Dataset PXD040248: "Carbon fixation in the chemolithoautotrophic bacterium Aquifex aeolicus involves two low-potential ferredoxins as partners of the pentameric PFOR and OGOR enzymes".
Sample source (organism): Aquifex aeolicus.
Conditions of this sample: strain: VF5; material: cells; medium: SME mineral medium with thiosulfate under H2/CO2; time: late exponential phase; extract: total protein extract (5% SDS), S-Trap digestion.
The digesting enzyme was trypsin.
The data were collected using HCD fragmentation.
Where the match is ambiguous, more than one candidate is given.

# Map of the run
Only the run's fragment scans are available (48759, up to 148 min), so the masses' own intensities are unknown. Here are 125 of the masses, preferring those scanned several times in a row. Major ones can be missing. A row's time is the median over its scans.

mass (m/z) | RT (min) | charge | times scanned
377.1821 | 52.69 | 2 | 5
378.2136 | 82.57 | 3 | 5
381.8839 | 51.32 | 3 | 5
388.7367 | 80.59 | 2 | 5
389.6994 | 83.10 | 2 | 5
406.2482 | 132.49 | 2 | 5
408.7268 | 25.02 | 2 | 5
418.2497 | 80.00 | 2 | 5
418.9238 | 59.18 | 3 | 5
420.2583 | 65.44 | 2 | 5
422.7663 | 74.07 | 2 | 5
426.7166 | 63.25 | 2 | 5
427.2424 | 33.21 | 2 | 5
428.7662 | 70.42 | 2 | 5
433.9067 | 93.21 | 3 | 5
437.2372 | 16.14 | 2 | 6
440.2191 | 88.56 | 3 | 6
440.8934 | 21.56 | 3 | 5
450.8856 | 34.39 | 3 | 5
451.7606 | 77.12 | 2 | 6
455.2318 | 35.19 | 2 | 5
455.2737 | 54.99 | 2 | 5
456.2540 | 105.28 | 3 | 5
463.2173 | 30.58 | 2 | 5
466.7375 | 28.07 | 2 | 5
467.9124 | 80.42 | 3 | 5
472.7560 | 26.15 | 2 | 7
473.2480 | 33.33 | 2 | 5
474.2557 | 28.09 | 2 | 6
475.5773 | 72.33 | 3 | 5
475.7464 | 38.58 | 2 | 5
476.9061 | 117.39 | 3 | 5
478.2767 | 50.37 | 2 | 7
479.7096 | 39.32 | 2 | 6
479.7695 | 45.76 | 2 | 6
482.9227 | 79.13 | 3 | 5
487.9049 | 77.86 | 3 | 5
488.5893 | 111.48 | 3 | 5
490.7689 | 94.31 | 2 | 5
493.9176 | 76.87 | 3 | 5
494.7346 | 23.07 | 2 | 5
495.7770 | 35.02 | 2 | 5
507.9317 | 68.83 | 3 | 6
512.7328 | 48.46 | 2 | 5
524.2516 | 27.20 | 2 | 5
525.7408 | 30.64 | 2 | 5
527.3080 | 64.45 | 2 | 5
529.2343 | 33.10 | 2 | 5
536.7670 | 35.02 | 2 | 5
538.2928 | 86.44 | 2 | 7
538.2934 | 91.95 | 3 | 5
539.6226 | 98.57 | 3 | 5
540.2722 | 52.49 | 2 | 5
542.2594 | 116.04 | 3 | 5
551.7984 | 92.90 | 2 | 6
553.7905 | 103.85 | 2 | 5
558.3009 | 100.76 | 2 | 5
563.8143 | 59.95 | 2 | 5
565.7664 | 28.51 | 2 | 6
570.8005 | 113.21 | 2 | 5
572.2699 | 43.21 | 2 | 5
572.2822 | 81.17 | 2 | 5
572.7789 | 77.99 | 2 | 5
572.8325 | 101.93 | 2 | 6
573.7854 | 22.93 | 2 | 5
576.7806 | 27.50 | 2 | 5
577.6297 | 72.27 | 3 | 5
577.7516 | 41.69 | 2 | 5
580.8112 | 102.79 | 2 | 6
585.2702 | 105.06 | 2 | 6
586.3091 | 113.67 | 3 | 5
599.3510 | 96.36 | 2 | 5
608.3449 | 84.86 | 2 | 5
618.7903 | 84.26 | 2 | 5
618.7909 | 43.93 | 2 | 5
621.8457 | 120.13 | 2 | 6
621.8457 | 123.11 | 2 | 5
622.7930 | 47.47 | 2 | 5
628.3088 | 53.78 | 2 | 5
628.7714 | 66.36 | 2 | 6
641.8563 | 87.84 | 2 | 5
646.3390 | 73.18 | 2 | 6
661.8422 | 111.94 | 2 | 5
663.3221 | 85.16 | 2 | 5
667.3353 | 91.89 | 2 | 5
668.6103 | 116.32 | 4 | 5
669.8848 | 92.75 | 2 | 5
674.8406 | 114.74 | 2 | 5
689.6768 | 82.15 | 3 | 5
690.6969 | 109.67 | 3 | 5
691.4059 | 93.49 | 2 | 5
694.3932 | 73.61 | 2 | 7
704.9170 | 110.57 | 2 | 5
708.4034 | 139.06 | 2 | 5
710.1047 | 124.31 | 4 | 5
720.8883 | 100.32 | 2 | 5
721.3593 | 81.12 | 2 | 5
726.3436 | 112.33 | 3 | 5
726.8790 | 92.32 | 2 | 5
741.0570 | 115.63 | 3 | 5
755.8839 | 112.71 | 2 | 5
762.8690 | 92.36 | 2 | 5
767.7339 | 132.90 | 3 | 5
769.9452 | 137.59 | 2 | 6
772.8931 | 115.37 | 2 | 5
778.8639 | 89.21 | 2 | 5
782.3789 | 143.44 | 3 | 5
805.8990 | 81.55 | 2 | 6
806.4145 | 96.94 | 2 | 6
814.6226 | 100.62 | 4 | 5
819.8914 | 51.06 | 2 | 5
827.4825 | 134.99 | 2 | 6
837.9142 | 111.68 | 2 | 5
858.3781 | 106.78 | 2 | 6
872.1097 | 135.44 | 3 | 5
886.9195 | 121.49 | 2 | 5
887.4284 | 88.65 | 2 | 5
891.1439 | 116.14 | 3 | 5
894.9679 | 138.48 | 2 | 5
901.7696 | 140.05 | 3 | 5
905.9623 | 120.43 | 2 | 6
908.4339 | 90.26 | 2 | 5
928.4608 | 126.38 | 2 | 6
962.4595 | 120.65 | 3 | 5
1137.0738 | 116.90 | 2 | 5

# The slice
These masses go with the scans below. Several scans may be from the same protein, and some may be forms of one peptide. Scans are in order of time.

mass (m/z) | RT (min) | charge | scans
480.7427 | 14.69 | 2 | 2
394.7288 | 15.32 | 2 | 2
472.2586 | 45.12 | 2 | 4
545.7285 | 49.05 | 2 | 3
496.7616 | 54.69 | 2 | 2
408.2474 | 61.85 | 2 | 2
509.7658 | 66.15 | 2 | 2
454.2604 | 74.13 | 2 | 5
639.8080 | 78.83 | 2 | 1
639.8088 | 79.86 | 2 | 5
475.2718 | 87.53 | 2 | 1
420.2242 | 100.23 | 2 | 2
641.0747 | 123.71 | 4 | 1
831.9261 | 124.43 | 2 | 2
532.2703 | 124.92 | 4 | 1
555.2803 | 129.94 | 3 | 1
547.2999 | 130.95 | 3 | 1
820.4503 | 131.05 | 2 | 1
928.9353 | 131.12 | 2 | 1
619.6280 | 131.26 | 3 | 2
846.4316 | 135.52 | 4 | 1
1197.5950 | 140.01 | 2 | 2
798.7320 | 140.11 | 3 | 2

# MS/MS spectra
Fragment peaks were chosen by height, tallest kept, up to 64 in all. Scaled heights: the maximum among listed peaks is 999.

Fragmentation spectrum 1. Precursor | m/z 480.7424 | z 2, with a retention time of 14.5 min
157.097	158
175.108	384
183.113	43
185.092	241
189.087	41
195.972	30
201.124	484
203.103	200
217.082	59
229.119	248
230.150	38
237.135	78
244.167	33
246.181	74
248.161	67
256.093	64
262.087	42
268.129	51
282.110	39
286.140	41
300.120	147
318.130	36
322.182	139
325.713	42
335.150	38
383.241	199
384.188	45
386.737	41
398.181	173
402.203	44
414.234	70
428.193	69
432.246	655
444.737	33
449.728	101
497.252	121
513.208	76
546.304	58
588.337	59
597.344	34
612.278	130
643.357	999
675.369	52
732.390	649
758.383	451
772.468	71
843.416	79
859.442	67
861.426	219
Peaks accounted for:
175.108  a2
185.092  b2-H2O
189.087  internal TD-CO
203.103  b2
217.082  internal TD
237.135  internal HV
246.181  y2
300.120  b3-H2O
318.130  b3
322.182  y5++
383.241  y3
398.181  internal PYH
497.252  internal PYHV
513.208  internal DPYH
546.304  y4
643.357  y5
758.383  y6
Ranking:
  TTDPYHVK (confidence 0.99)

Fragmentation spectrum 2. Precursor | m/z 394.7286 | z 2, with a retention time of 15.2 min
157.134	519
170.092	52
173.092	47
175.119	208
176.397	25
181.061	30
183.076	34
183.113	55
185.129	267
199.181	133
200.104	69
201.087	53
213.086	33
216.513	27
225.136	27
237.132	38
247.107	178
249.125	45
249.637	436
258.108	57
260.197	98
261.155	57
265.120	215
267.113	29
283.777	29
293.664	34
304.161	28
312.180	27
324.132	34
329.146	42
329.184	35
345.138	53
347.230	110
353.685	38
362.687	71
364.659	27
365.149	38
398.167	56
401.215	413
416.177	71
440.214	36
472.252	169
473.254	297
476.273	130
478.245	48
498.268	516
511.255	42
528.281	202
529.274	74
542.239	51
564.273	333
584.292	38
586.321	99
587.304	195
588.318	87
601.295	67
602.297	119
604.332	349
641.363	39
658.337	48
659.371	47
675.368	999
Peaks accounted for:
157.134  a2
185.129  b2
260.197  y2
293.664  y5-H2O++
329.146  internal AQE
329.184  y6-H2O++
345.138  internal QES
347.230  y3
416.177  internal AQES
476.273  y4
511.255  b5-H2O
586.321  y5-H2O
587.304  y5-NH3
604.332  y5
658.337  y6-NH3
675.368  y6
Ranking:
  IAQESIK (confidence 0.99)

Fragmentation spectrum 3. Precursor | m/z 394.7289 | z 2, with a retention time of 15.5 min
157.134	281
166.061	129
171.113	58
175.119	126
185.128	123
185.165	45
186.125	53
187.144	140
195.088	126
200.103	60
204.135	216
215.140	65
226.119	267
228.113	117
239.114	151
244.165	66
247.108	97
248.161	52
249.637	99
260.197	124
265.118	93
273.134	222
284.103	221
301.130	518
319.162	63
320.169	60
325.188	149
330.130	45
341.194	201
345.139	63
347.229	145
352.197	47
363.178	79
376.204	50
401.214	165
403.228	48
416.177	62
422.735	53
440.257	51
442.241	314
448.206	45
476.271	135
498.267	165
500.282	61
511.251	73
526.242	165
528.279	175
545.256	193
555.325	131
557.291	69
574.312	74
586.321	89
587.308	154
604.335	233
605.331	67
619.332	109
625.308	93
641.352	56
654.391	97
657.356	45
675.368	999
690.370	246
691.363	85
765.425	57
The same precursor as scan 2 and at about the same time. Recurring here: that scan's b2, y2, y3, y4, y5 and y6.
Peaks accounted for:
157.134  a2
185.128  b2
260.197  y2
345.139  internal QES
347.229  y3
416.177  internal AQES
476.271  y4
511.251  b5-H2O
586.321  y5-H2O
587.308  y5-NH3
604.335  y5
657.356  y6-H2O
675.368  y6
Ranking:
  IAQESIK (confidence 0.99)

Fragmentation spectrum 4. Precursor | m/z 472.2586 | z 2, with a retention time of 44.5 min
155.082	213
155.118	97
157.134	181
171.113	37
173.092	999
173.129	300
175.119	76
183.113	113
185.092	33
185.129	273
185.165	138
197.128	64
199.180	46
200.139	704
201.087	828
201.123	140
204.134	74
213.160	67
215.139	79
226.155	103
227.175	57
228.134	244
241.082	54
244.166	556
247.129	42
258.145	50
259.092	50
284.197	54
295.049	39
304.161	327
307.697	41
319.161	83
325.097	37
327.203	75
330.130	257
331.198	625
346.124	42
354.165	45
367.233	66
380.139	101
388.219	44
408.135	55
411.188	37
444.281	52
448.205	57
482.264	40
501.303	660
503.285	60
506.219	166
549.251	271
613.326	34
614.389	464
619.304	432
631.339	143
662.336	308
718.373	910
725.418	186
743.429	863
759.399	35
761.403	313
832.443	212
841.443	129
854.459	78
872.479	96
Peaks accounted for:
171.113  internal LG
173.092  a2
173.129  internal IS-CO
183.113  internal IS-H2O
185.092  internal SP
201.087  b2
201.123  internal IS
226.155  y2-H2O
241.082  internal EE-H2O
244.166  y2
258.145  internal GIS
259.092  internal EE
284.197  internal LGI
307.697  y6++
330.130  b3
331.198  y3
444.281  y4
501.303  y5
614.389  y6
725.418  y7-H2O
743.429  y7
854.459  y8-H2O
872.479  y8
Ranking:
  AEELGISPK (confidence 0.99)
Apparently also in the isolation window: NIVLSDER (2+, m/z 473.25): y1 175.119, b2 228.134, y2 304.161, b3 327.203, y4 506.219, y5 619.304, y6 718.373

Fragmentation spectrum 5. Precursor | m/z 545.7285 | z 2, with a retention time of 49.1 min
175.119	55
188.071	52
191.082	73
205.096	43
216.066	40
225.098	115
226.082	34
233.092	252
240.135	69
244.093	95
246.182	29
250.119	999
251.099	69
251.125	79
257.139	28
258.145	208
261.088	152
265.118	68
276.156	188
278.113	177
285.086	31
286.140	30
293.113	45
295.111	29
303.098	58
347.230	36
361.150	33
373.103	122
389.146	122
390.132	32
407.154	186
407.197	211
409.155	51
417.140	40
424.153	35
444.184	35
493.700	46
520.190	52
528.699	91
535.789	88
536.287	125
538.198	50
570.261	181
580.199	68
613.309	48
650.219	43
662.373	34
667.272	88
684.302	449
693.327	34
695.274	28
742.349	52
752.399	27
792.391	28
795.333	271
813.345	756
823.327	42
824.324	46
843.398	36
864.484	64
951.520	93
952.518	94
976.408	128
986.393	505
Peaks accounted for:
226.082  internal EN-H2O
244.093  internal EN
250.119  a2
258.145  y2-H2O
261.088  b2-NH3
265.118  internal YE-CO
276.156  y2
278.113  b2
293.113  internal YE
295.111  internal YM
389.146  b3-H2O
390.132  b3-NH3
407.154  b3
407.197  y3
409.155  internal NYM
424.153  internal YME
538.198  internal ENYM
570.261  y4
667.272  y5-NH3
684.302  y5
795.333  y6-H2O
813.345  y6
976.408  y7
Ranking:
  NYENYMEK (confidence 0.99)
Apparently also in the isolation window: HSLFQETVK (2+, m/z 544.79): b2 225.098, y2 246.182, y3 347.230, b5 613.309, b6 742.349, b7 843.398, y7 864.484, y8 951.520

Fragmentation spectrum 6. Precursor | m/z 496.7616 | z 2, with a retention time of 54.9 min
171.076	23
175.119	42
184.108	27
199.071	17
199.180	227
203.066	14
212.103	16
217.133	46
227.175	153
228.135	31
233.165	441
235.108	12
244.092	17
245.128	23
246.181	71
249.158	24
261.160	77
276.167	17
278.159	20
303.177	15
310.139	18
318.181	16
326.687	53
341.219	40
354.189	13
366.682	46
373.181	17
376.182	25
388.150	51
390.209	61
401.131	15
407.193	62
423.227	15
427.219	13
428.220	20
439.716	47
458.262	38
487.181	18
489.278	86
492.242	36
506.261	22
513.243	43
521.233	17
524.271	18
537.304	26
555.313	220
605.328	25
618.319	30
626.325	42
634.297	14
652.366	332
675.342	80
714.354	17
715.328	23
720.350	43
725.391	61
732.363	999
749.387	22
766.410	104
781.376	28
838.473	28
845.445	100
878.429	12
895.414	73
Peaks accounted for:
175.119  y1
228.135  internal LGG
233.165  a2
244.092  internal GGE
261.160  b2
303.177  y3
318.181  b3
366.682  y8++
373.181  y4-NH3
390.209  y4
423.227  y9++
489.278  y5
618.319  y6
675.342  y7
714.354  y8-H2O
732.363  y8
845.445  y9
Ranking:
  FLGGEVSGAR (confidence 0.99)
Apparently also in the isolation window: LLNPPPDVK (2+, m/z 496.79): b2 227.175, y2 246.181, b3 341.219, y4 458.262, y5 555.313, y6 652.366, y7 766.410

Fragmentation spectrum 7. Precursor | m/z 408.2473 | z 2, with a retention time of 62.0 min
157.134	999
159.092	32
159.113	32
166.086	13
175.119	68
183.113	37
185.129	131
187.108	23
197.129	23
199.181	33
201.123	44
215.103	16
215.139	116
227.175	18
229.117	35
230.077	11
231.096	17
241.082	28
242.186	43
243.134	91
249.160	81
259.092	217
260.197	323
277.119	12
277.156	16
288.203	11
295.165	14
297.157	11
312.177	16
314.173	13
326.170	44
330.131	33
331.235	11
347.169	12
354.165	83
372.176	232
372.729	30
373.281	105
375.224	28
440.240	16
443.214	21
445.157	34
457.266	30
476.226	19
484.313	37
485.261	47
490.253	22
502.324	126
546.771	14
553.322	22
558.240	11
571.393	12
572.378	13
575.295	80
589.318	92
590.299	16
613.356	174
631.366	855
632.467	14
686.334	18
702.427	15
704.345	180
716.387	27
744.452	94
Peaks accounted for:
157.134  a2
185.129  b2
199.181  internal IL-CO
215.139  internal IE-CO
227.175  internal IL
231.096  internal EE-CO
241.082  internal EE-H2O
242.186  y2-H2O
243.134  internal IE
259.092  internal EE
260.197  y2
314.173  b3
354.165  internal IEE-H2O
372.176  internal IEE
372.729  y6++
373.281  y3
443.214  b4
484.313  y4-H2O
485.261  internal IEEI
502.324  y4
613.356  y5-H2O
631.366  y5
744.452  y6
Ranking:
  AIEEILK (confidence 0.99)

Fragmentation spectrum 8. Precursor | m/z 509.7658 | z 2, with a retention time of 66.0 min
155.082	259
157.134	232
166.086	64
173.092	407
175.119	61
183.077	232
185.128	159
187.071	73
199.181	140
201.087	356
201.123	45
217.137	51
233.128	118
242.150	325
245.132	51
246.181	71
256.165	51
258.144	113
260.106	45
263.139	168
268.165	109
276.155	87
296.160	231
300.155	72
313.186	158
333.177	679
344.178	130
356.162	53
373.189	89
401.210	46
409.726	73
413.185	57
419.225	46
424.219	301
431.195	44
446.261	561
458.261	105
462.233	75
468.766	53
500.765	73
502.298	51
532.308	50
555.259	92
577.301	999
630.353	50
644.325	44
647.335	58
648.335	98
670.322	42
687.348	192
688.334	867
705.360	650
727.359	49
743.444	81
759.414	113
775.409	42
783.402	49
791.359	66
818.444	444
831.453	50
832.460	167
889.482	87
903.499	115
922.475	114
Peaks accounted for:
173.092  a2
183.077  b2-H2O
187.071  internal GE
201.087  b2
217.137  internal ML-CO
242.150  internal LQ
245.132  internal ML
258.144  y2-H2O
260.106  internal QM
276.155  y2
296.160  b3-H2O
300.155  internal LGE
313.186  internal ALQ
333.177  y3
344.178  y6-H2O++
373.189  internal LQM
401.210  y7-NH3++
409.726  y7++
424.219  b4-H2O
431.195  internal MLGE
446.261  y4
500.765  precursor-H2O++
555.259  b5-H2O
577.301  y5
687.348  y6-H2O
688.334  y6-NH3
705.360  y6
818.444  y7
889.482  y8
Ranking:
  EALQMLGEK (confidence 0.99)
Apparently also in the isolation window: LAALDIGSQK (2+, m/z 508.29): b2 185.128, b3 256.165, y4 419.225, y5 532.308, y6 647.335, y8 831.453

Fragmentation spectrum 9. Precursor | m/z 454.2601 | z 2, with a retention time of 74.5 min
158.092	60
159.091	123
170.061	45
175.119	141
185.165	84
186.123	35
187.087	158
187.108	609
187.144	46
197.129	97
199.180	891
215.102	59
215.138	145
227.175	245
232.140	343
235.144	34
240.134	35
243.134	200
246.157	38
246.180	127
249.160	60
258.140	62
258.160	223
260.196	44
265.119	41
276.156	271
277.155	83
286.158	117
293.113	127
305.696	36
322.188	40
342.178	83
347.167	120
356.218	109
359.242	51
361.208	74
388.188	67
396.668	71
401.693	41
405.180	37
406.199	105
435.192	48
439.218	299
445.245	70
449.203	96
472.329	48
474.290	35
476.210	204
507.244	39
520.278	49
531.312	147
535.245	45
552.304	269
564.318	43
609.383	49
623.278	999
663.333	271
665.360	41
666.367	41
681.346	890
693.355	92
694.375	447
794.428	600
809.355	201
Peaks accounted for:
199.180  a2
227.175  b2
276.156  y2
356.218  b3
388.188  internal ELY-H2O
406.199  internal ELY
439.218  y3
552.304  y4
663.333  y5-H2O
681.346  y5
794.428  y6
Ranking:
  LLELYEK (confidence 0.99)
Apparently also in the isolation window: DVYGIDVK (2+, m/z 454.74): b2 215.102, y2 246.180, y3 361.208, y4 474.290, y5 531.312, y6 694.375

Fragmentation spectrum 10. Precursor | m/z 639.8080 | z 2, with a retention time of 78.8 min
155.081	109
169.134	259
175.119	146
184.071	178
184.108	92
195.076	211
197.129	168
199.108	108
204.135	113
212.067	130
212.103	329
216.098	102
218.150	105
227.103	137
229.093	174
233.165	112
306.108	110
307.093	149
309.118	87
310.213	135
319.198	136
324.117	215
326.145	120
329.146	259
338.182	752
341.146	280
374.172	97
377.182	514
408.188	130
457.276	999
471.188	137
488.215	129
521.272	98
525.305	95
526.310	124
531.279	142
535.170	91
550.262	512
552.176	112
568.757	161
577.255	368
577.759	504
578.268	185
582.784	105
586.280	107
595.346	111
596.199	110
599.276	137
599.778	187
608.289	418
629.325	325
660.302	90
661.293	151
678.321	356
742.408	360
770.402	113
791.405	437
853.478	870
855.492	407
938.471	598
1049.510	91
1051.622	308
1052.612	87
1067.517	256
Peaks accounted for:
175.119  y1
184.108  a2
195.076  b2-NH3
212.103  b2
324.117  b3-NH3
338.182  y2
341.146  b3
374.172  internal PEF
471.188  b4-NH3
488.215  b4
550.262  y4
582.784  y9++
661.293  y5-NH3
678.321  y5
791.405  y6
938.471  y7
1049.510  y8-H2O
1067.517  y8
Ranking:
  NPEFIQPDYR (confidence 0.99)
Apparently also in the isolation window: NNPVLLGDPGVGK (2+, m/z 640.35): y2 204.135, b2 229.093, b3 326.145, y5 457.276, y7 629.325, y8 742.408, y9 855.492, y11 1051.622

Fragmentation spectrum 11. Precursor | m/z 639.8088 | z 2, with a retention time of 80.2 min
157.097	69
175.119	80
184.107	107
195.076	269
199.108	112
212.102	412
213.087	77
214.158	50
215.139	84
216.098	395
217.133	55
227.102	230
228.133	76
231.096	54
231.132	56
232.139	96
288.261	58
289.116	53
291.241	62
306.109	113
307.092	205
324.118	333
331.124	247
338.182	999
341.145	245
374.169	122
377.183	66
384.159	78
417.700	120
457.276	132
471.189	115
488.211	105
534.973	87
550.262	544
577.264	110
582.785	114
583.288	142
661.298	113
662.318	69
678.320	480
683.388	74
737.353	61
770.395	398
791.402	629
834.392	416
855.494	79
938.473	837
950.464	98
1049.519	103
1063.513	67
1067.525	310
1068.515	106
The same precursor as scan 10. Recurring here: scan 10's b4, y1, y2, y4, y5, y6, y7 and y9++.
Peaks accounted for:
175.119  y1
184.107  a2
195.076  b2-NH3
199.108  internal PE-CO
212.102  b2
213.087  internal PD
227.102  internal PE
324.118  b3-NH3
338.182  y2
341.145  b3
374.169  internal PEF
471.189  b4-NH3
488.211  b4
550.262  y4
582.785  y9++
583.288  b5-H2O
661.298  y5-NH3
678.320  y5
791.402  y6
938.473  y7
Ranking:
  NPEFIQPDYR (confidence 0.99)

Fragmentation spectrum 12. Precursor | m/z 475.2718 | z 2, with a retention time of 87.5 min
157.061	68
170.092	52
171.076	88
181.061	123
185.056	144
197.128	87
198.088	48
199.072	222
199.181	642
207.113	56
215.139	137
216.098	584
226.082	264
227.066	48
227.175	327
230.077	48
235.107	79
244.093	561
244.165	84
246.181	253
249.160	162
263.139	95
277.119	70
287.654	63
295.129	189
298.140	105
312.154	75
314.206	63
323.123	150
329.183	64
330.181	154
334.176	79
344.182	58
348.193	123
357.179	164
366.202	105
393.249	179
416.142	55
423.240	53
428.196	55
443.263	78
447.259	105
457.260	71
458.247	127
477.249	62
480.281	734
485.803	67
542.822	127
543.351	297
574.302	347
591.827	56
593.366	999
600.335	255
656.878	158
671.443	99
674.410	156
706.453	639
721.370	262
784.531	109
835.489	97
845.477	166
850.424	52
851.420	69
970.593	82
Peaks accounted for:
207.113  internal SF-CO
216.098  a2
226.082  b2-H2O
227.066  b2-NH3
235.107  internal SF
244.093  b2
246.181  y2
314.206  internal IIS
329.183  a3
330.181  internal ISF-H2O
334.176  internal SFV
348.193  internal ISF
357.179  b3
393.249  y3
447.259  internal ISFV
480.281  y4
593.366  y5
706.453  y6
835.489  y7
Ranking:
  NEIISFVK (confidence 0.99)
Apparently also in the isolation window: LLDNGELKPLSVK (3+, m/z 475.95): b2 227.175, y5 543.351, y6 671.443, y7 784.531, y9 970.593

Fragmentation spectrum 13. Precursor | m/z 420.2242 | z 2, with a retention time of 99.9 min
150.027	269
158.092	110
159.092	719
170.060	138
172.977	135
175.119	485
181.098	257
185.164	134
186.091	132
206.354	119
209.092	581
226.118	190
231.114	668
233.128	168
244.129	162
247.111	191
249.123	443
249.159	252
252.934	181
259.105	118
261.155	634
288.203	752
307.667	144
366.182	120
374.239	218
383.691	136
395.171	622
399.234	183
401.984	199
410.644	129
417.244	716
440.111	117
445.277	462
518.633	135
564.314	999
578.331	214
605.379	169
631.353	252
Peaks accounted for:
159.092  W immonium
181.098  a2
209.092  b2
244.129  y2-NH3
261.155  y2
307.667  y5-NH3++
374.239  y3
395.171  b3
445.277  y4
631.353  y5
Ranking:
  [Gln->pyro-Glu]-QPWALNK (confidence 0.99)

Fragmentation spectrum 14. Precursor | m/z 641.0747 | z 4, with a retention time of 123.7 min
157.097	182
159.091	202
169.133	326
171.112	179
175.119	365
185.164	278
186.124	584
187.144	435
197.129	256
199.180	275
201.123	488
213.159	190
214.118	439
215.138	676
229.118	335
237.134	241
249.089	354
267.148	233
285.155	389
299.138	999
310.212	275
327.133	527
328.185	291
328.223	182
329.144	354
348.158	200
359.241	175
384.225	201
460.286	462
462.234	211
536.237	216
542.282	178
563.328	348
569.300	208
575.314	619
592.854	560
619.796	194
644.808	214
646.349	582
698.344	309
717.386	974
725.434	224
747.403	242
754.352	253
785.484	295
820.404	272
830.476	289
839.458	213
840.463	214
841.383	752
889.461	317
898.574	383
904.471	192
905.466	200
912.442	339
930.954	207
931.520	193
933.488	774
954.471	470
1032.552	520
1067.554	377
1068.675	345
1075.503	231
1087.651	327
Peaks accounted for:
175.119  y1
299.138  a2
327.133  b2
329.144  internal VND
359.241  y3
460.286  y4
542.282  internal PHLGH
575.314  y5
646.349  y6
717.386  y7
754.352  b6
830.476  y8
904.471  y17++
931.520  y9
1032.552  y10
Ranking:
  YYVNDVPHLGHAYTTIAADTIAR (confidence 0.99)

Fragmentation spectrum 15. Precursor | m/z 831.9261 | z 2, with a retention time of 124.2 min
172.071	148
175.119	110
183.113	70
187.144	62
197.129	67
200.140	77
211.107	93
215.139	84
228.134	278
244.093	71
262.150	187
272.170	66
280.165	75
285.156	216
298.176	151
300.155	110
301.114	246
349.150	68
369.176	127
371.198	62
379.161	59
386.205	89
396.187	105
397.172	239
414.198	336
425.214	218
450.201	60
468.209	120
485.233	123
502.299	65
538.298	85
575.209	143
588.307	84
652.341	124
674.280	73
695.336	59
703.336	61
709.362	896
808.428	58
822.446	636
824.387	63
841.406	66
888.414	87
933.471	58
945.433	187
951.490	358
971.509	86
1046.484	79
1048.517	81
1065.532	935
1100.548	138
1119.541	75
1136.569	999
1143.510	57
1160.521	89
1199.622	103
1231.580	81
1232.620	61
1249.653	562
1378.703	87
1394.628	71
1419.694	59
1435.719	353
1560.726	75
Peaks accounted for:
172.071  internal NG
175.119  y1
200.140  a2
211.107  b2-NH3
228.134  b2
244.093  internal NE
262.150  y2
285.156  b3
300.155  internal GEL
301.114  internal NGE
386.205  a4
396.187  b4-H2O
397.172  b4-NH3
414.198  b4
425.214  y3
538.298  y4
652.341  y5
695.336  b7-NH3
709.362  y6
822.446  y7
841.406  b8
933.471  y8-H2O
951.490  y8
1065.532  y9
1119.541  y10-NH3
1136.569  y10
1232.620  y11-NH3
1249.653  y11
1378.703  y12
1435.719  y13
Ranking:
  INGELANEIGNLYSR (confidence 0.99)

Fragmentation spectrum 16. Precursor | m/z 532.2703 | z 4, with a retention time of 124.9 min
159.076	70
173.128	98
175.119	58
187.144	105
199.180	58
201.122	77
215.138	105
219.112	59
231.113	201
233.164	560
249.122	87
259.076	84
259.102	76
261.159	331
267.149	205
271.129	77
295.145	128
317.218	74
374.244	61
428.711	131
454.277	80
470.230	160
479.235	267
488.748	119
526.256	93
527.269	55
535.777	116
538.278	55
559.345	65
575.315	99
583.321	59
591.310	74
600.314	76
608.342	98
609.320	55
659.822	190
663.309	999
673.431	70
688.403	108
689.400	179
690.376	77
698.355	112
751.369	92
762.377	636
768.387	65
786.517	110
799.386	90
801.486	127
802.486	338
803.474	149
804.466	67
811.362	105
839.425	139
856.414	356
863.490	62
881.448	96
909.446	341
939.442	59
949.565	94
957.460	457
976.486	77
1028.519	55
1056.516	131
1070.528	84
Peaks accounted for:
159.076  internal TG
187.144  internal LT-CO
215.138  internal LT
267.149  internal FF-CO
295.145  internal FF
317.218  y3
428.711  y8++
454.277  y4
470.230  y9-H2O++
479.235  y9++
527.269  y10-NH3++
535.777  y10++
583.321  y5
663.309  b5
762.377  b6
856.414  y8
881.448  a7
909.446  b7
957.460  y9
1028.519  a8
1056.516  b8
Ranking:
  LRDYDVFFLTGTDEHGLK (confidence 0.99)
Apparently also in the isolation window: IFLLETGLR (2+, m/z 531.32): y1 175.119, b2 261.159, b3 374.244, y5 575.315, y6 688.403, y7 801.486

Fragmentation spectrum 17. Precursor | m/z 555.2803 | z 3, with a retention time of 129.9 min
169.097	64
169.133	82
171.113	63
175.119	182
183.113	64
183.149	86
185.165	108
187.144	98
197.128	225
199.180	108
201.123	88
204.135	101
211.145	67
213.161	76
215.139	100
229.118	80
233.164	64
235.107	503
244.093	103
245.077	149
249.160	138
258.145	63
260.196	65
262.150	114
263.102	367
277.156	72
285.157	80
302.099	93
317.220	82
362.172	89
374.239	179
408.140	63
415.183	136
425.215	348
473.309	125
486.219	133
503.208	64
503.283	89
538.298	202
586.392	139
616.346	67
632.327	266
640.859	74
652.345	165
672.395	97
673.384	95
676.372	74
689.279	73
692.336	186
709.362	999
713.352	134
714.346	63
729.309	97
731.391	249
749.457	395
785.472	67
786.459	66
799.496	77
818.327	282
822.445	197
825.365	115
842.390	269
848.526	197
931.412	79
Relative to scan 15, this peptide measures about 0.98 Da heavier. The peaks in common include scan 15's y1, y2, y3, y4, y5, y6 and y7. Moved by the same mass: scan 15's b2 to 229.118, b4 to 415.183, b8 to 842.390.
Peaks accounted for:
175.119  y1
201.123  a2
229.118  b2
258.145  a3
262.150  y2
285.157  internal IGN
302.099  internal N[Deamidated]GE
415.183  b4
425.215  y3
538.298  y4
652.345  y5
692.336  y6-NH3
709.362  y6
713.352  b7
822.445  y7
825.365  b8-NH3
842.390  b8
Ranking:
  IN[Deamidated]GELANEIGNLYSR (confidence 0.95)

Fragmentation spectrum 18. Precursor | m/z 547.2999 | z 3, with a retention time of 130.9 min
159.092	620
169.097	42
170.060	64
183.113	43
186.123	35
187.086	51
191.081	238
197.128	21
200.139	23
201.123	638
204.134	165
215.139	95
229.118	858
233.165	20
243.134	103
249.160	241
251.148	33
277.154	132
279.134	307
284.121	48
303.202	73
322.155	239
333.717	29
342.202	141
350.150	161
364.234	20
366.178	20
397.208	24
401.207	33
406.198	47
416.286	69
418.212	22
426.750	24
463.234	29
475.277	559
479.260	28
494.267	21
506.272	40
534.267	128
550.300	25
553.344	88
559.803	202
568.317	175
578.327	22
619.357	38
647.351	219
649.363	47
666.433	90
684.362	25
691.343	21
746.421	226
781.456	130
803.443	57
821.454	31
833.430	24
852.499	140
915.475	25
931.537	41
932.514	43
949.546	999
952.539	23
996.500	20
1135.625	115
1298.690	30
Peaks accounted for:
159.092  W immonium
169.097  internal PA
186.123  y2-H2O
201.123  a2
204.134  y2
215.139  internal EI-CO
229.118  b2
243.134  internal EI
249.160  internal IY-CO
251.148  internal LH
277.154  internal IY
284.121  internal PAD
303.202  y3
322.155  internal YW-CO
333.717  y6++
342.202  b3
350.150  internal YW
364.234  internal LHL
366.178  internal DLH
397.208  internal PADL
406.198  internal EIY
416.286  y4
426.750  y8++
463.234  internal IYW
475.277  y9++
479.260  internal DLHL
534.267  internal PADLH
553.344  y5
559.803  y10-NH3++
568.317  y10++
647.351  internal PADLHL
666.433  y6
691.343  b5
781.456  y7
852.499  y8
931.537  y9-H2O
932.514  y9-NH3
949.546  y9
1135.625  y10
1298.690  y11
Ranking:
  VEIYWPADLHLVGK (confidence 0.99)

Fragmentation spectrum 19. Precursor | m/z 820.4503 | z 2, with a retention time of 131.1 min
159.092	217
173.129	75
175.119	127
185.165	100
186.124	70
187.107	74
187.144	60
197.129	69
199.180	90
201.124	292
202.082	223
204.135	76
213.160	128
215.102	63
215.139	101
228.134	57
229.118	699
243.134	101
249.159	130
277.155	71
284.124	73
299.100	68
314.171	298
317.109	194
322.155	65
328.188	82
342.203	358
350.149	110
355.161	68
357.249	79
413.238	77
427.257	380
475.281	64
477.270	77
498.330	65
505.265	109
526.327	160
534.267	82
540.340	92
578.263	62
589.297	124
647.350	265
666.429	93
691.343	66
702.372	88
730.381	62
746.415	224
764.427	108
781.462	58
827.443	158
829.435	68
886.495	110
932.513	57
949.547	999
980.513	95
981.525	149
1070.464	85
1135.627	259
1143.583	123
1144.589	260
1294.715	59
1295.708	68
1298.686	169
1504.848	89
Same neutral mass as scan 18, at another charge and at about the same time. Recurring here: that scan's b5, y2, y6, y7, y9, y9++, y10 and y11.
Peaks accounted for:
159.092  W immonium
185.165  internal LV-CO
186.124  y2-H2O
187.107  y2-NH3
201.124  a2
204.135  y2
213.160  internal LV
215.139  internal EI-CO
229.118  b2
243.134  internal EI
249.159  internal IY-CO
277.155  internal IY
284.124  internal PAD
322.155  internal YW-CO
342.203  b3
350.149  internal YW
475.281  y9++
477.270  a4
505.265  b4
534.267  internal PADLH
647.350  internal PADLHL
666.429  y6
691.343  b5
764.427  y7-NH3
781.462  y7
932.513  y9-NH3
949.547  y9
1135.627  y10
1298.686  y11
Ranking:
  VEIYWPADLHLVGK (confidence 0.90)
Apparently also in the isolation window: VGDTVMSISWEDAEAGKPLPEIKPGNAMPLK (4+, m/z 820.92): y3 357.249, y8 827.443, y12 1294.715, y14 1504.848

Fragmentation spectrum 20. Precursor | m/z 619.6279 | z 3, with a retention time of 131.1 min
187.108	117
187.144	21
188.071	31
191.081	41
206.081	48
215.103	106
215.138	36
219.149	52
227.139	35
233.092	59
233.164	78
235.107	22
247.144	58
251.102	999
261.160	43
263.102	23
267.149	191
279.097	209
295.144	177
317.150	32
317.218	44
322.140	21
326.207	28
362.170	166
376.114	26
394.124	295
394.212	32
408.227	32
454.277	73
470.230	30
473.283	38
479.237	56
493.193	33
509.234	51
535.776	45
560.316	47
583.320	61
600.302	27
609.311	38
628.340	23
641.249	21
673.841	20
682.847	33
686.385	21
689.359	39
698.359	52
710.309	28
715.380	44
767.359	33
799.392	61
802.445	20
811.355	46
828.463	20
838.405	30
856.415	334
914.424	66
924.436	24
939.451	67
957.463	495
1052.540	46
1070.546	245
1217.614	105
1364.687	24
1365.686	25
Relative to scan 16, this peptide measures about 269.19 Da lighter. Recurring here: scan 16's y3, y4, y5, y8, y9, y9++ and y10++. Moved by the same mass: scan 16's b5 to 394.124 (b3 here), b6 to 493.193 (b4 here).
Peaks accounted for:
187.108  internal DV-CO
187.144  internal LT-CO
215.103  internal DV
215.138  internal LT
219.149  internal VF-CO
233.164  internal FL-CO
247.144  internal VF
251.102  a2
261.160  internal FL
267.149  internal FF-CO
279.097  b2
295.144  internal FF
317.218  y3
362.170  internal DVF
376.114  b3-H2O
394.124  b3
394.212  internal VFF
408.227  internal FFL
454.277  y4
470.230  y9-H2O++
479.237  y9++
493.193  b4
535.776  y10++
583.320  y5
600.302  y11-H2O++
609.311  y11++
673.841  y12-H2O++
682.847  y12++
799.392  y7
838.405  y8-H2O
856.415  y8
939.451  y9-H2O
957.463  y9
1052.540  y10-H2O
1070.546  y10
1217.614  y11
1364.687  y12
1365.686  y12 M+1
Ranking:
  DYDVFFLTGTDEHGLK (confidence 0.99)
Apparently also in the isolation window: GNPTVEVEVELESGALGR (3+, m/z 619.32): y5 473.283, y6 560.316, y7 689.359, y8 802.445

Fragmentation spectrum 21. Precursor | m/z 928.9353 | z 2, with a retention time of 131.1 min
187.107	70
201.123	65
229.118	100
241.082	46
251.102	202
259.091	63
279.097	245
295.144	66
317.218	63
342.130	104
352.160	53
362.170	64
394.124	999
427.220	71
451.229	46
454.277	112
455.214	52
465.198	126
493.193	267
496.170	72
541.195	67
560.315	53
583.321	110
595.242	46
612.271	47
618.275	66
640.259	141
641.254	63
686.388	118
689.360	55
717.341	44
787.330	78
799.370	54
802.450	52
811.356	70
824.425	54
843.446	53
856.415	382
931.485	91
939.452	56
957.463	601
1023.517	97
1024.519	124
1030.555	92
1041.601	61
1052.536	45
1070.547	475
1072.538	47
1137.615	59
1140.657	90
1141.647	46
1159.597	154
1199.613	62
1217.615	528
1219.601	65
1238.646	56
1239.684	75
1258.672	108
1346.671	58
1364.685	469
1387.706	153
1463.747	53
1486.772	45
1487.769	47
The same neutral mass as scan 20, in a different charge state and at about the same time. Recurring here: scan 20's y3, y4, y5, y8, y9, y10, y11 and y12.
Peaks accounted for:
251.102  a2
279.097  b2
295.144  internal FF
317.218  y3
362.170  internal DVF
394.124  b3
454.277  y4
465.198  a4
493.193  b4
583.321  y5
640.259  b5
787.330  b6
856.415  y8
939.452  y9-H2O
957.463  y9
1052.536  y10-H2O
1070.547  y10
1199.613  y11-H2O
1217.615  y11
1346.671  y12-H2O
1364.685  y12
1463.747  y13
Ranking:
  DYDVFFLTGTDEHGLK (confidence 0.99)

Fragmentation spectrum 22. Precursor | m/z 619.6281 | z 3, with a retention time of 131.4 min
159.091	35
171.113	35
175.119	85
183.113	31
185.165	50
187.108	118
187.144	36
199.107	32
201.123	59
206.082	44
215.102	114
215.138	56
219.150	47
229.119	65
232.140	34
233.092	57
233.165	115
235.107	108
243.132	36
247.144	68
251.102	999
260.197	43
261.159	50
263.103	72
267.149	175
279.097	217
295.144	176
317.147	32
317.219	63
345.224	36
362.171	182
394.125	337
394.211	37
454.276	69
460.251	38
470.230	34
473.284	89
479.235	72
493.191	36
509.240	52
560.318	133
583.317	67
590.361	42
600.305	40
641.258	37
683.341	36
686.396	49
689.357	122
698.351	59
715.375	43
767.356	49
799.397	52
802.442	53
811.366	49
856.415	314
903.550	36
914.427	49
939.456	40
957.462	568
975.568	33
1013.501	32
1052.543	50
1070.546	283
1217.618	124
Same precursor as scan 20 and at about the same time. The peaks in common include that scan's y4, y5, y7, y8, y9, y9++, y10 and y11.
Peaks accounted for:
171.113  internal GL
187.108  internal DV-CO
187.144  internal LT-CO
215.102  internal DV
215.138  internal LT
219.150  internal VF-CO
233.165  internal FL-CO
247.144  internal VF
251.102  a2
260.197  y2
261.159  internal FL
267.149  internal FF-CO
279.097  b2
295.144  internal FF
317.219  y3
362.171  internal DVF
394.125  b3
394.211  internal VFF
454.276  y4
470.230  y9-H2O++
479.235  y9++
493.191  b4
509.240  internal DVFF
583.317  y5
600.305  y11-H2O++
698.351  y6
799.397  y7
856.415  y8
939.456  y9-H2O
957.462  y9
1052.543  y10-H2O
1070.546  y10
1217.618  y11
Ranking:
  DYDVFFLTGTDEHGLK (confidence 0.99)

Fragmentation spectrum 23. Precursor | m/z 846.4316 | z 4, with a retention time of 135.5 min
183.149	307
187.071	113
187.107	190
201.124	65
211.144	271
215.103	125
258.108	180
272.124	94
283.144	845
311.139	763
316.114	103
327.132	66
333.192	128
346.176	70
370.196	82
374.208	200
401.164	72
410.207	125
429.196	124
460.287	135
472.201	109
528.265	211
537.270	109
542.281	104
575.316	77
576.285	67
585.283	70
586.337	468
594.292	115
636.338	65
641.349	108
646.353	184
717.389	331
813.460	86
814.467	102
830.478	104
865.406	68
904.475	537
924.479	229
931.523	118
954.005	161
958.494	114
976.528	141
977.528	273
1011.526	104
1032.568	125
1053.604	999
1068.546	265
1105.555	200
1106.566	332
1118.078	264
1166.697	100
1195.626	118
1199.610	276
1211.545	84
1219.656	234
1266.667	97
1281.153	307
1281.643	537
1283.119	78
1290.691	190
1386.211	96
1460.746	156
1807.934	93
Relative to scan 14, the neutral mass is about 821.43 Da heavier. The peaks in common include that scan's y4, y5, y6, y7, y8, y9, y10 and y17++.
Peaks accounted for:
183.149  internal PI-CO
187.071  internal AD
201.124  internal VT
211.144  internal PI
258.108  internal AAD
283.144  a2
311.139  b2
327.132  internal YY
374.208  internal PIY
410.207  b3
460.287  y4
537.270  internal PIYY
542.281  internal PHLGH
575.316  y5
594.292  b5-H2O
636.338  y18+++
646.353  y6
717.389  y7
830.478  y8
904.475  y17++
924.479  y25+++
931.523  y9
954.005  y18++
1011.526  y19++
1032.568  y10
1068.546  y20++
1118.078  y21++
1195.626  y11
1199.610  y22++
1266.667  y12
1281.153  y23++
1386.211  y25++
1460.746  y14
1807.934  y17
Ranking:
  FYVTTPIYYVNDVPHLGHAYTTIAADTIAR (confidence 0.99)
Apparently also in the isolation window: DVGEALEYNIPGVWK (2+, m/z 845.43): b2 215.103, b3 272.124, y2 333.192, b4 401.164, b5 472.201, b6 585.283, y5 586.337, y7 813.460, y8 976.528

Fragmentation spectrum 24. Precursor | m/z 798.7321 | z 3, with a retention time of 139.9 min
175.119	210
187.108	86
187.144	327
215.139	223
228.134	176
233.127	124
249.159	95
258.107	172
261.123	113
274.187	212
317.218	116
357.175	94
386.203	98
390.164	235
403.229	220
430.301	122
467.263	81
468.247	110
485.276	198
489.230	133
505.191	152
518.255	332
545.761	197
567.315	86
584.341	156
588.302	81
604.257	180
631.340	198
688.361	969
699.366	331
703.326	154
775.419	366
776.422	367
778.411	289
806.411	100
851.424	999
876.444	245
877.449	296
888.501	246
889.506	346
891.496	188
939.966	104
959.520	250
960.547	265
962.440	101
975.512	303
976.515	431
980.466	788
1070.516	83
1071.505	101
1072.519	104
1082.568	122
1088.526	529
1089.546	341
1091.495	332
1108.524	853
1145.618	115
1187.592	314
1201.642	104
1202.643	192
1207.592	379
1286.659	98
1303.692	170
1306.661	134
Peaks accounted for:
175.119  y1
187.144  a2
215.139  b2
228.134  internal VQ
233.127  internal PY-CO
258.107  internal QE
261.123  internal PY
274.187  y2
357.175  internal VQE
386.203  b4
390.164  internal PYE
403.229  y3
467.263  b5-H2O
468.247  b5-NH3
485.276  b5
489.230  internal PYEV
505.191  internal DPYE
518.255  y4
545.761  y9-H2O++
567.315  b6-NH3
584.341  b6
588.302  internal PYEVV
631.340  y5
688.361  y6
699.366  b7
778.411  b8-H2O
851.424  y7
980.466  y8
1070.516  b10-H2O
1071.505  b10-NH3
1088.526  b10
1091.495  y9-NH3
1108.524  y9
1187.592  b11
1207.592  y10
1286.659  b12
1306.661  y11
Ranking:
  TLGNVVDPYEVVQEYGLDEVR (confidence 0.99)
Apparently also in the isolation window: KDYLGDIAVLTGGQAITEDLGIK (3+, m/z 797.43): y3 317.218, y4 430.301, y7 775.419, b8 876.444, y8 888.501, b9 975.512, y12 1201.642, b13 1303.692

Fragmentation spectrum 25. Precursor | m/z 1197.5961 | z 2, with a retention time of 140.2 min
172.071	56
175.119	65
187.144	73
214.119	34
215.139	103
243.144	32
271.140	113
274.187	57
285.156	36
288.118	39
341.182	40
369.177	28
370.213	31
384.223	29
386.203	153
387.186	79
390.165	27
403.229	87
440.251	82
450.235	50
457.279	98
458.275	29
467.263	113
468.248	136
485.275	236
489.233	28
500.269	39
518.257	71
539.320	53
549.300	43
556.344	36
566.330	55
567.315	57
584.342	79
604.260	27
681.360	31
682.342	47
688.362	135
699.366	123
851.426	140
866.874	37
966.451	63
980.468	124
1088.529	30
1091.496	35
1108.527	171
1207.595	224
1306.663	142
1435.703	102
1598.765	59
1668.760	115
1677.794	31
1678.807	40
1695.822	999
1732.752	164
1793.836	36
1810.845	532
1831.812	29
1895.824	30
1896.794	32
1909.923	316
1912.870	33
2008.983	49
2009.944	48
Same neutral mass as scan 24, at another charge and at about the same time. The peaks in common include that scan's y3, y4, y6, y7, y8, y9, y10 and y11.
Peaks accounted for:
172.071  internal GN
175.119  y1
187.144  a2
214.119  internal NV
215.139  b2
271.140  internal GNV
274.187  y2
285.156  internal LGN
369.177  b4-NH3
384.223  internal LGNV
386.203  b4
390.165  internal PYE
403.229  y3
457.279  a5
467.263  b5-H2O
468.248  b5-NH3
485.275  b5
489.233  internal PYEV
518.257  y4
556.344  a6
566.330  b6-H2O
567.315  b6-NH3
584.342  b6
681.360  b7-H2O
682.342  b7-NH3
688.362  y6
699.366  b7
851.426  y7
980.468  y8
1088.529  b10
1091.496  y9-NH3
1108.527  y9
1207.595  y10
1306.663  y11
1435.703  y12
1598.765  y13
1678.807  y14-NH3
1695.822  y14
1793.836  y15-NH3
1810.845  y15
1909.923  y16
2008.983  y17
Ranking:
  TLGNVVDPYEVVQEYGLDEVR (confidence 0.99)

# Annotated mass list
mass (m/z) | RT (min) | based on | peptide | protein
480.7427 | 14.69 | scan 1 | TTDPYHVK | metG
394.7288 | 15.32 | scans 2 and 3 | IAQESIK | metG
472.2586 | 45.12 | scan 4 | AEELGISPK | metG
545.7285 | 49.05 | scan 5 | NYENYMEK | metG
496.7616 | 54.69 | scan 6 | FLGGEVSGAR | metG
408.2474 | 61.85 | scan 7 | AIEEILK | metG
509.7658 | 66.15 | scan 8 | EALQMLGEK | metG
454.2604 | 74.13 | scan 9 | LLELYEK | metG
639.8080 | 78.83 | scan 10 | NPEFIQPDYR | metG
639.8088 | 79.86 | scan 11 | NPEFIQPDYR | metG
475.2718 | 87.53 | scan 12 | NEIISFVK | metG
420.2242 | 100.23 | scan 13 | [Gln->pyro-Glu]-QPWALNK | metG
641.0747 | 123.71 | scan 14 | YYVNDVPHLGHAYTTIAADTIAR | metG
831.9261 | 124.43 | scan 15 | INGELANEIGNLYSR | metG
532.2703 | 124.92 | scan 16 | LRDYDVFFLTGTDEHGLK | metG
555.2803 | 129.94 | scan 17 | IN[Deamidated]GELANEIGNLYSR | metG
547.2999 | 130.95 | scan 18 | VEIYWPADLHLVGK | metG
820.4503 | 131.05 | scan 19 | VEIYWPADLHLVGK | metG
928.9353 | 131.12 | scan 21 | DYDVFFLTGTDEHGLK | metG
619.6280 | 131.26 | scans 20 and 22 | DYDVFFLTGTDEHGLK | metG
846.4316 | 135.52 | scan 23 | FYVTTPIYYVNDVPHLGHAYTTIAADTIAR | metG
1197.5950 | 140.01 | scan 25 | TLGNVVDPYEVVQEYGLDEVR | metG
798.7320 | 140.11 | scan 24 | TLGNVVDPYEVVQEYGLDEVR | metG

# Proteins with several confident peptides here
- Scans 1, 2, 3, 4, 5, 6, 7, 8, 9, 10, 11, 12, 13, 14, 15, 16, 17, 18, 19, 20, 21, 22, 23, 24 and 25: 18 peptides of Methionine--tRNA ligase (metG, O67298). These scans cover residues 7-36, 40-57, 62-70, 97-104, 173-189, 191-198, 245-258, 299-319, 343-357, 365-374, 381-395, 401-407, 420-426 and 461-469 of its 497 residues.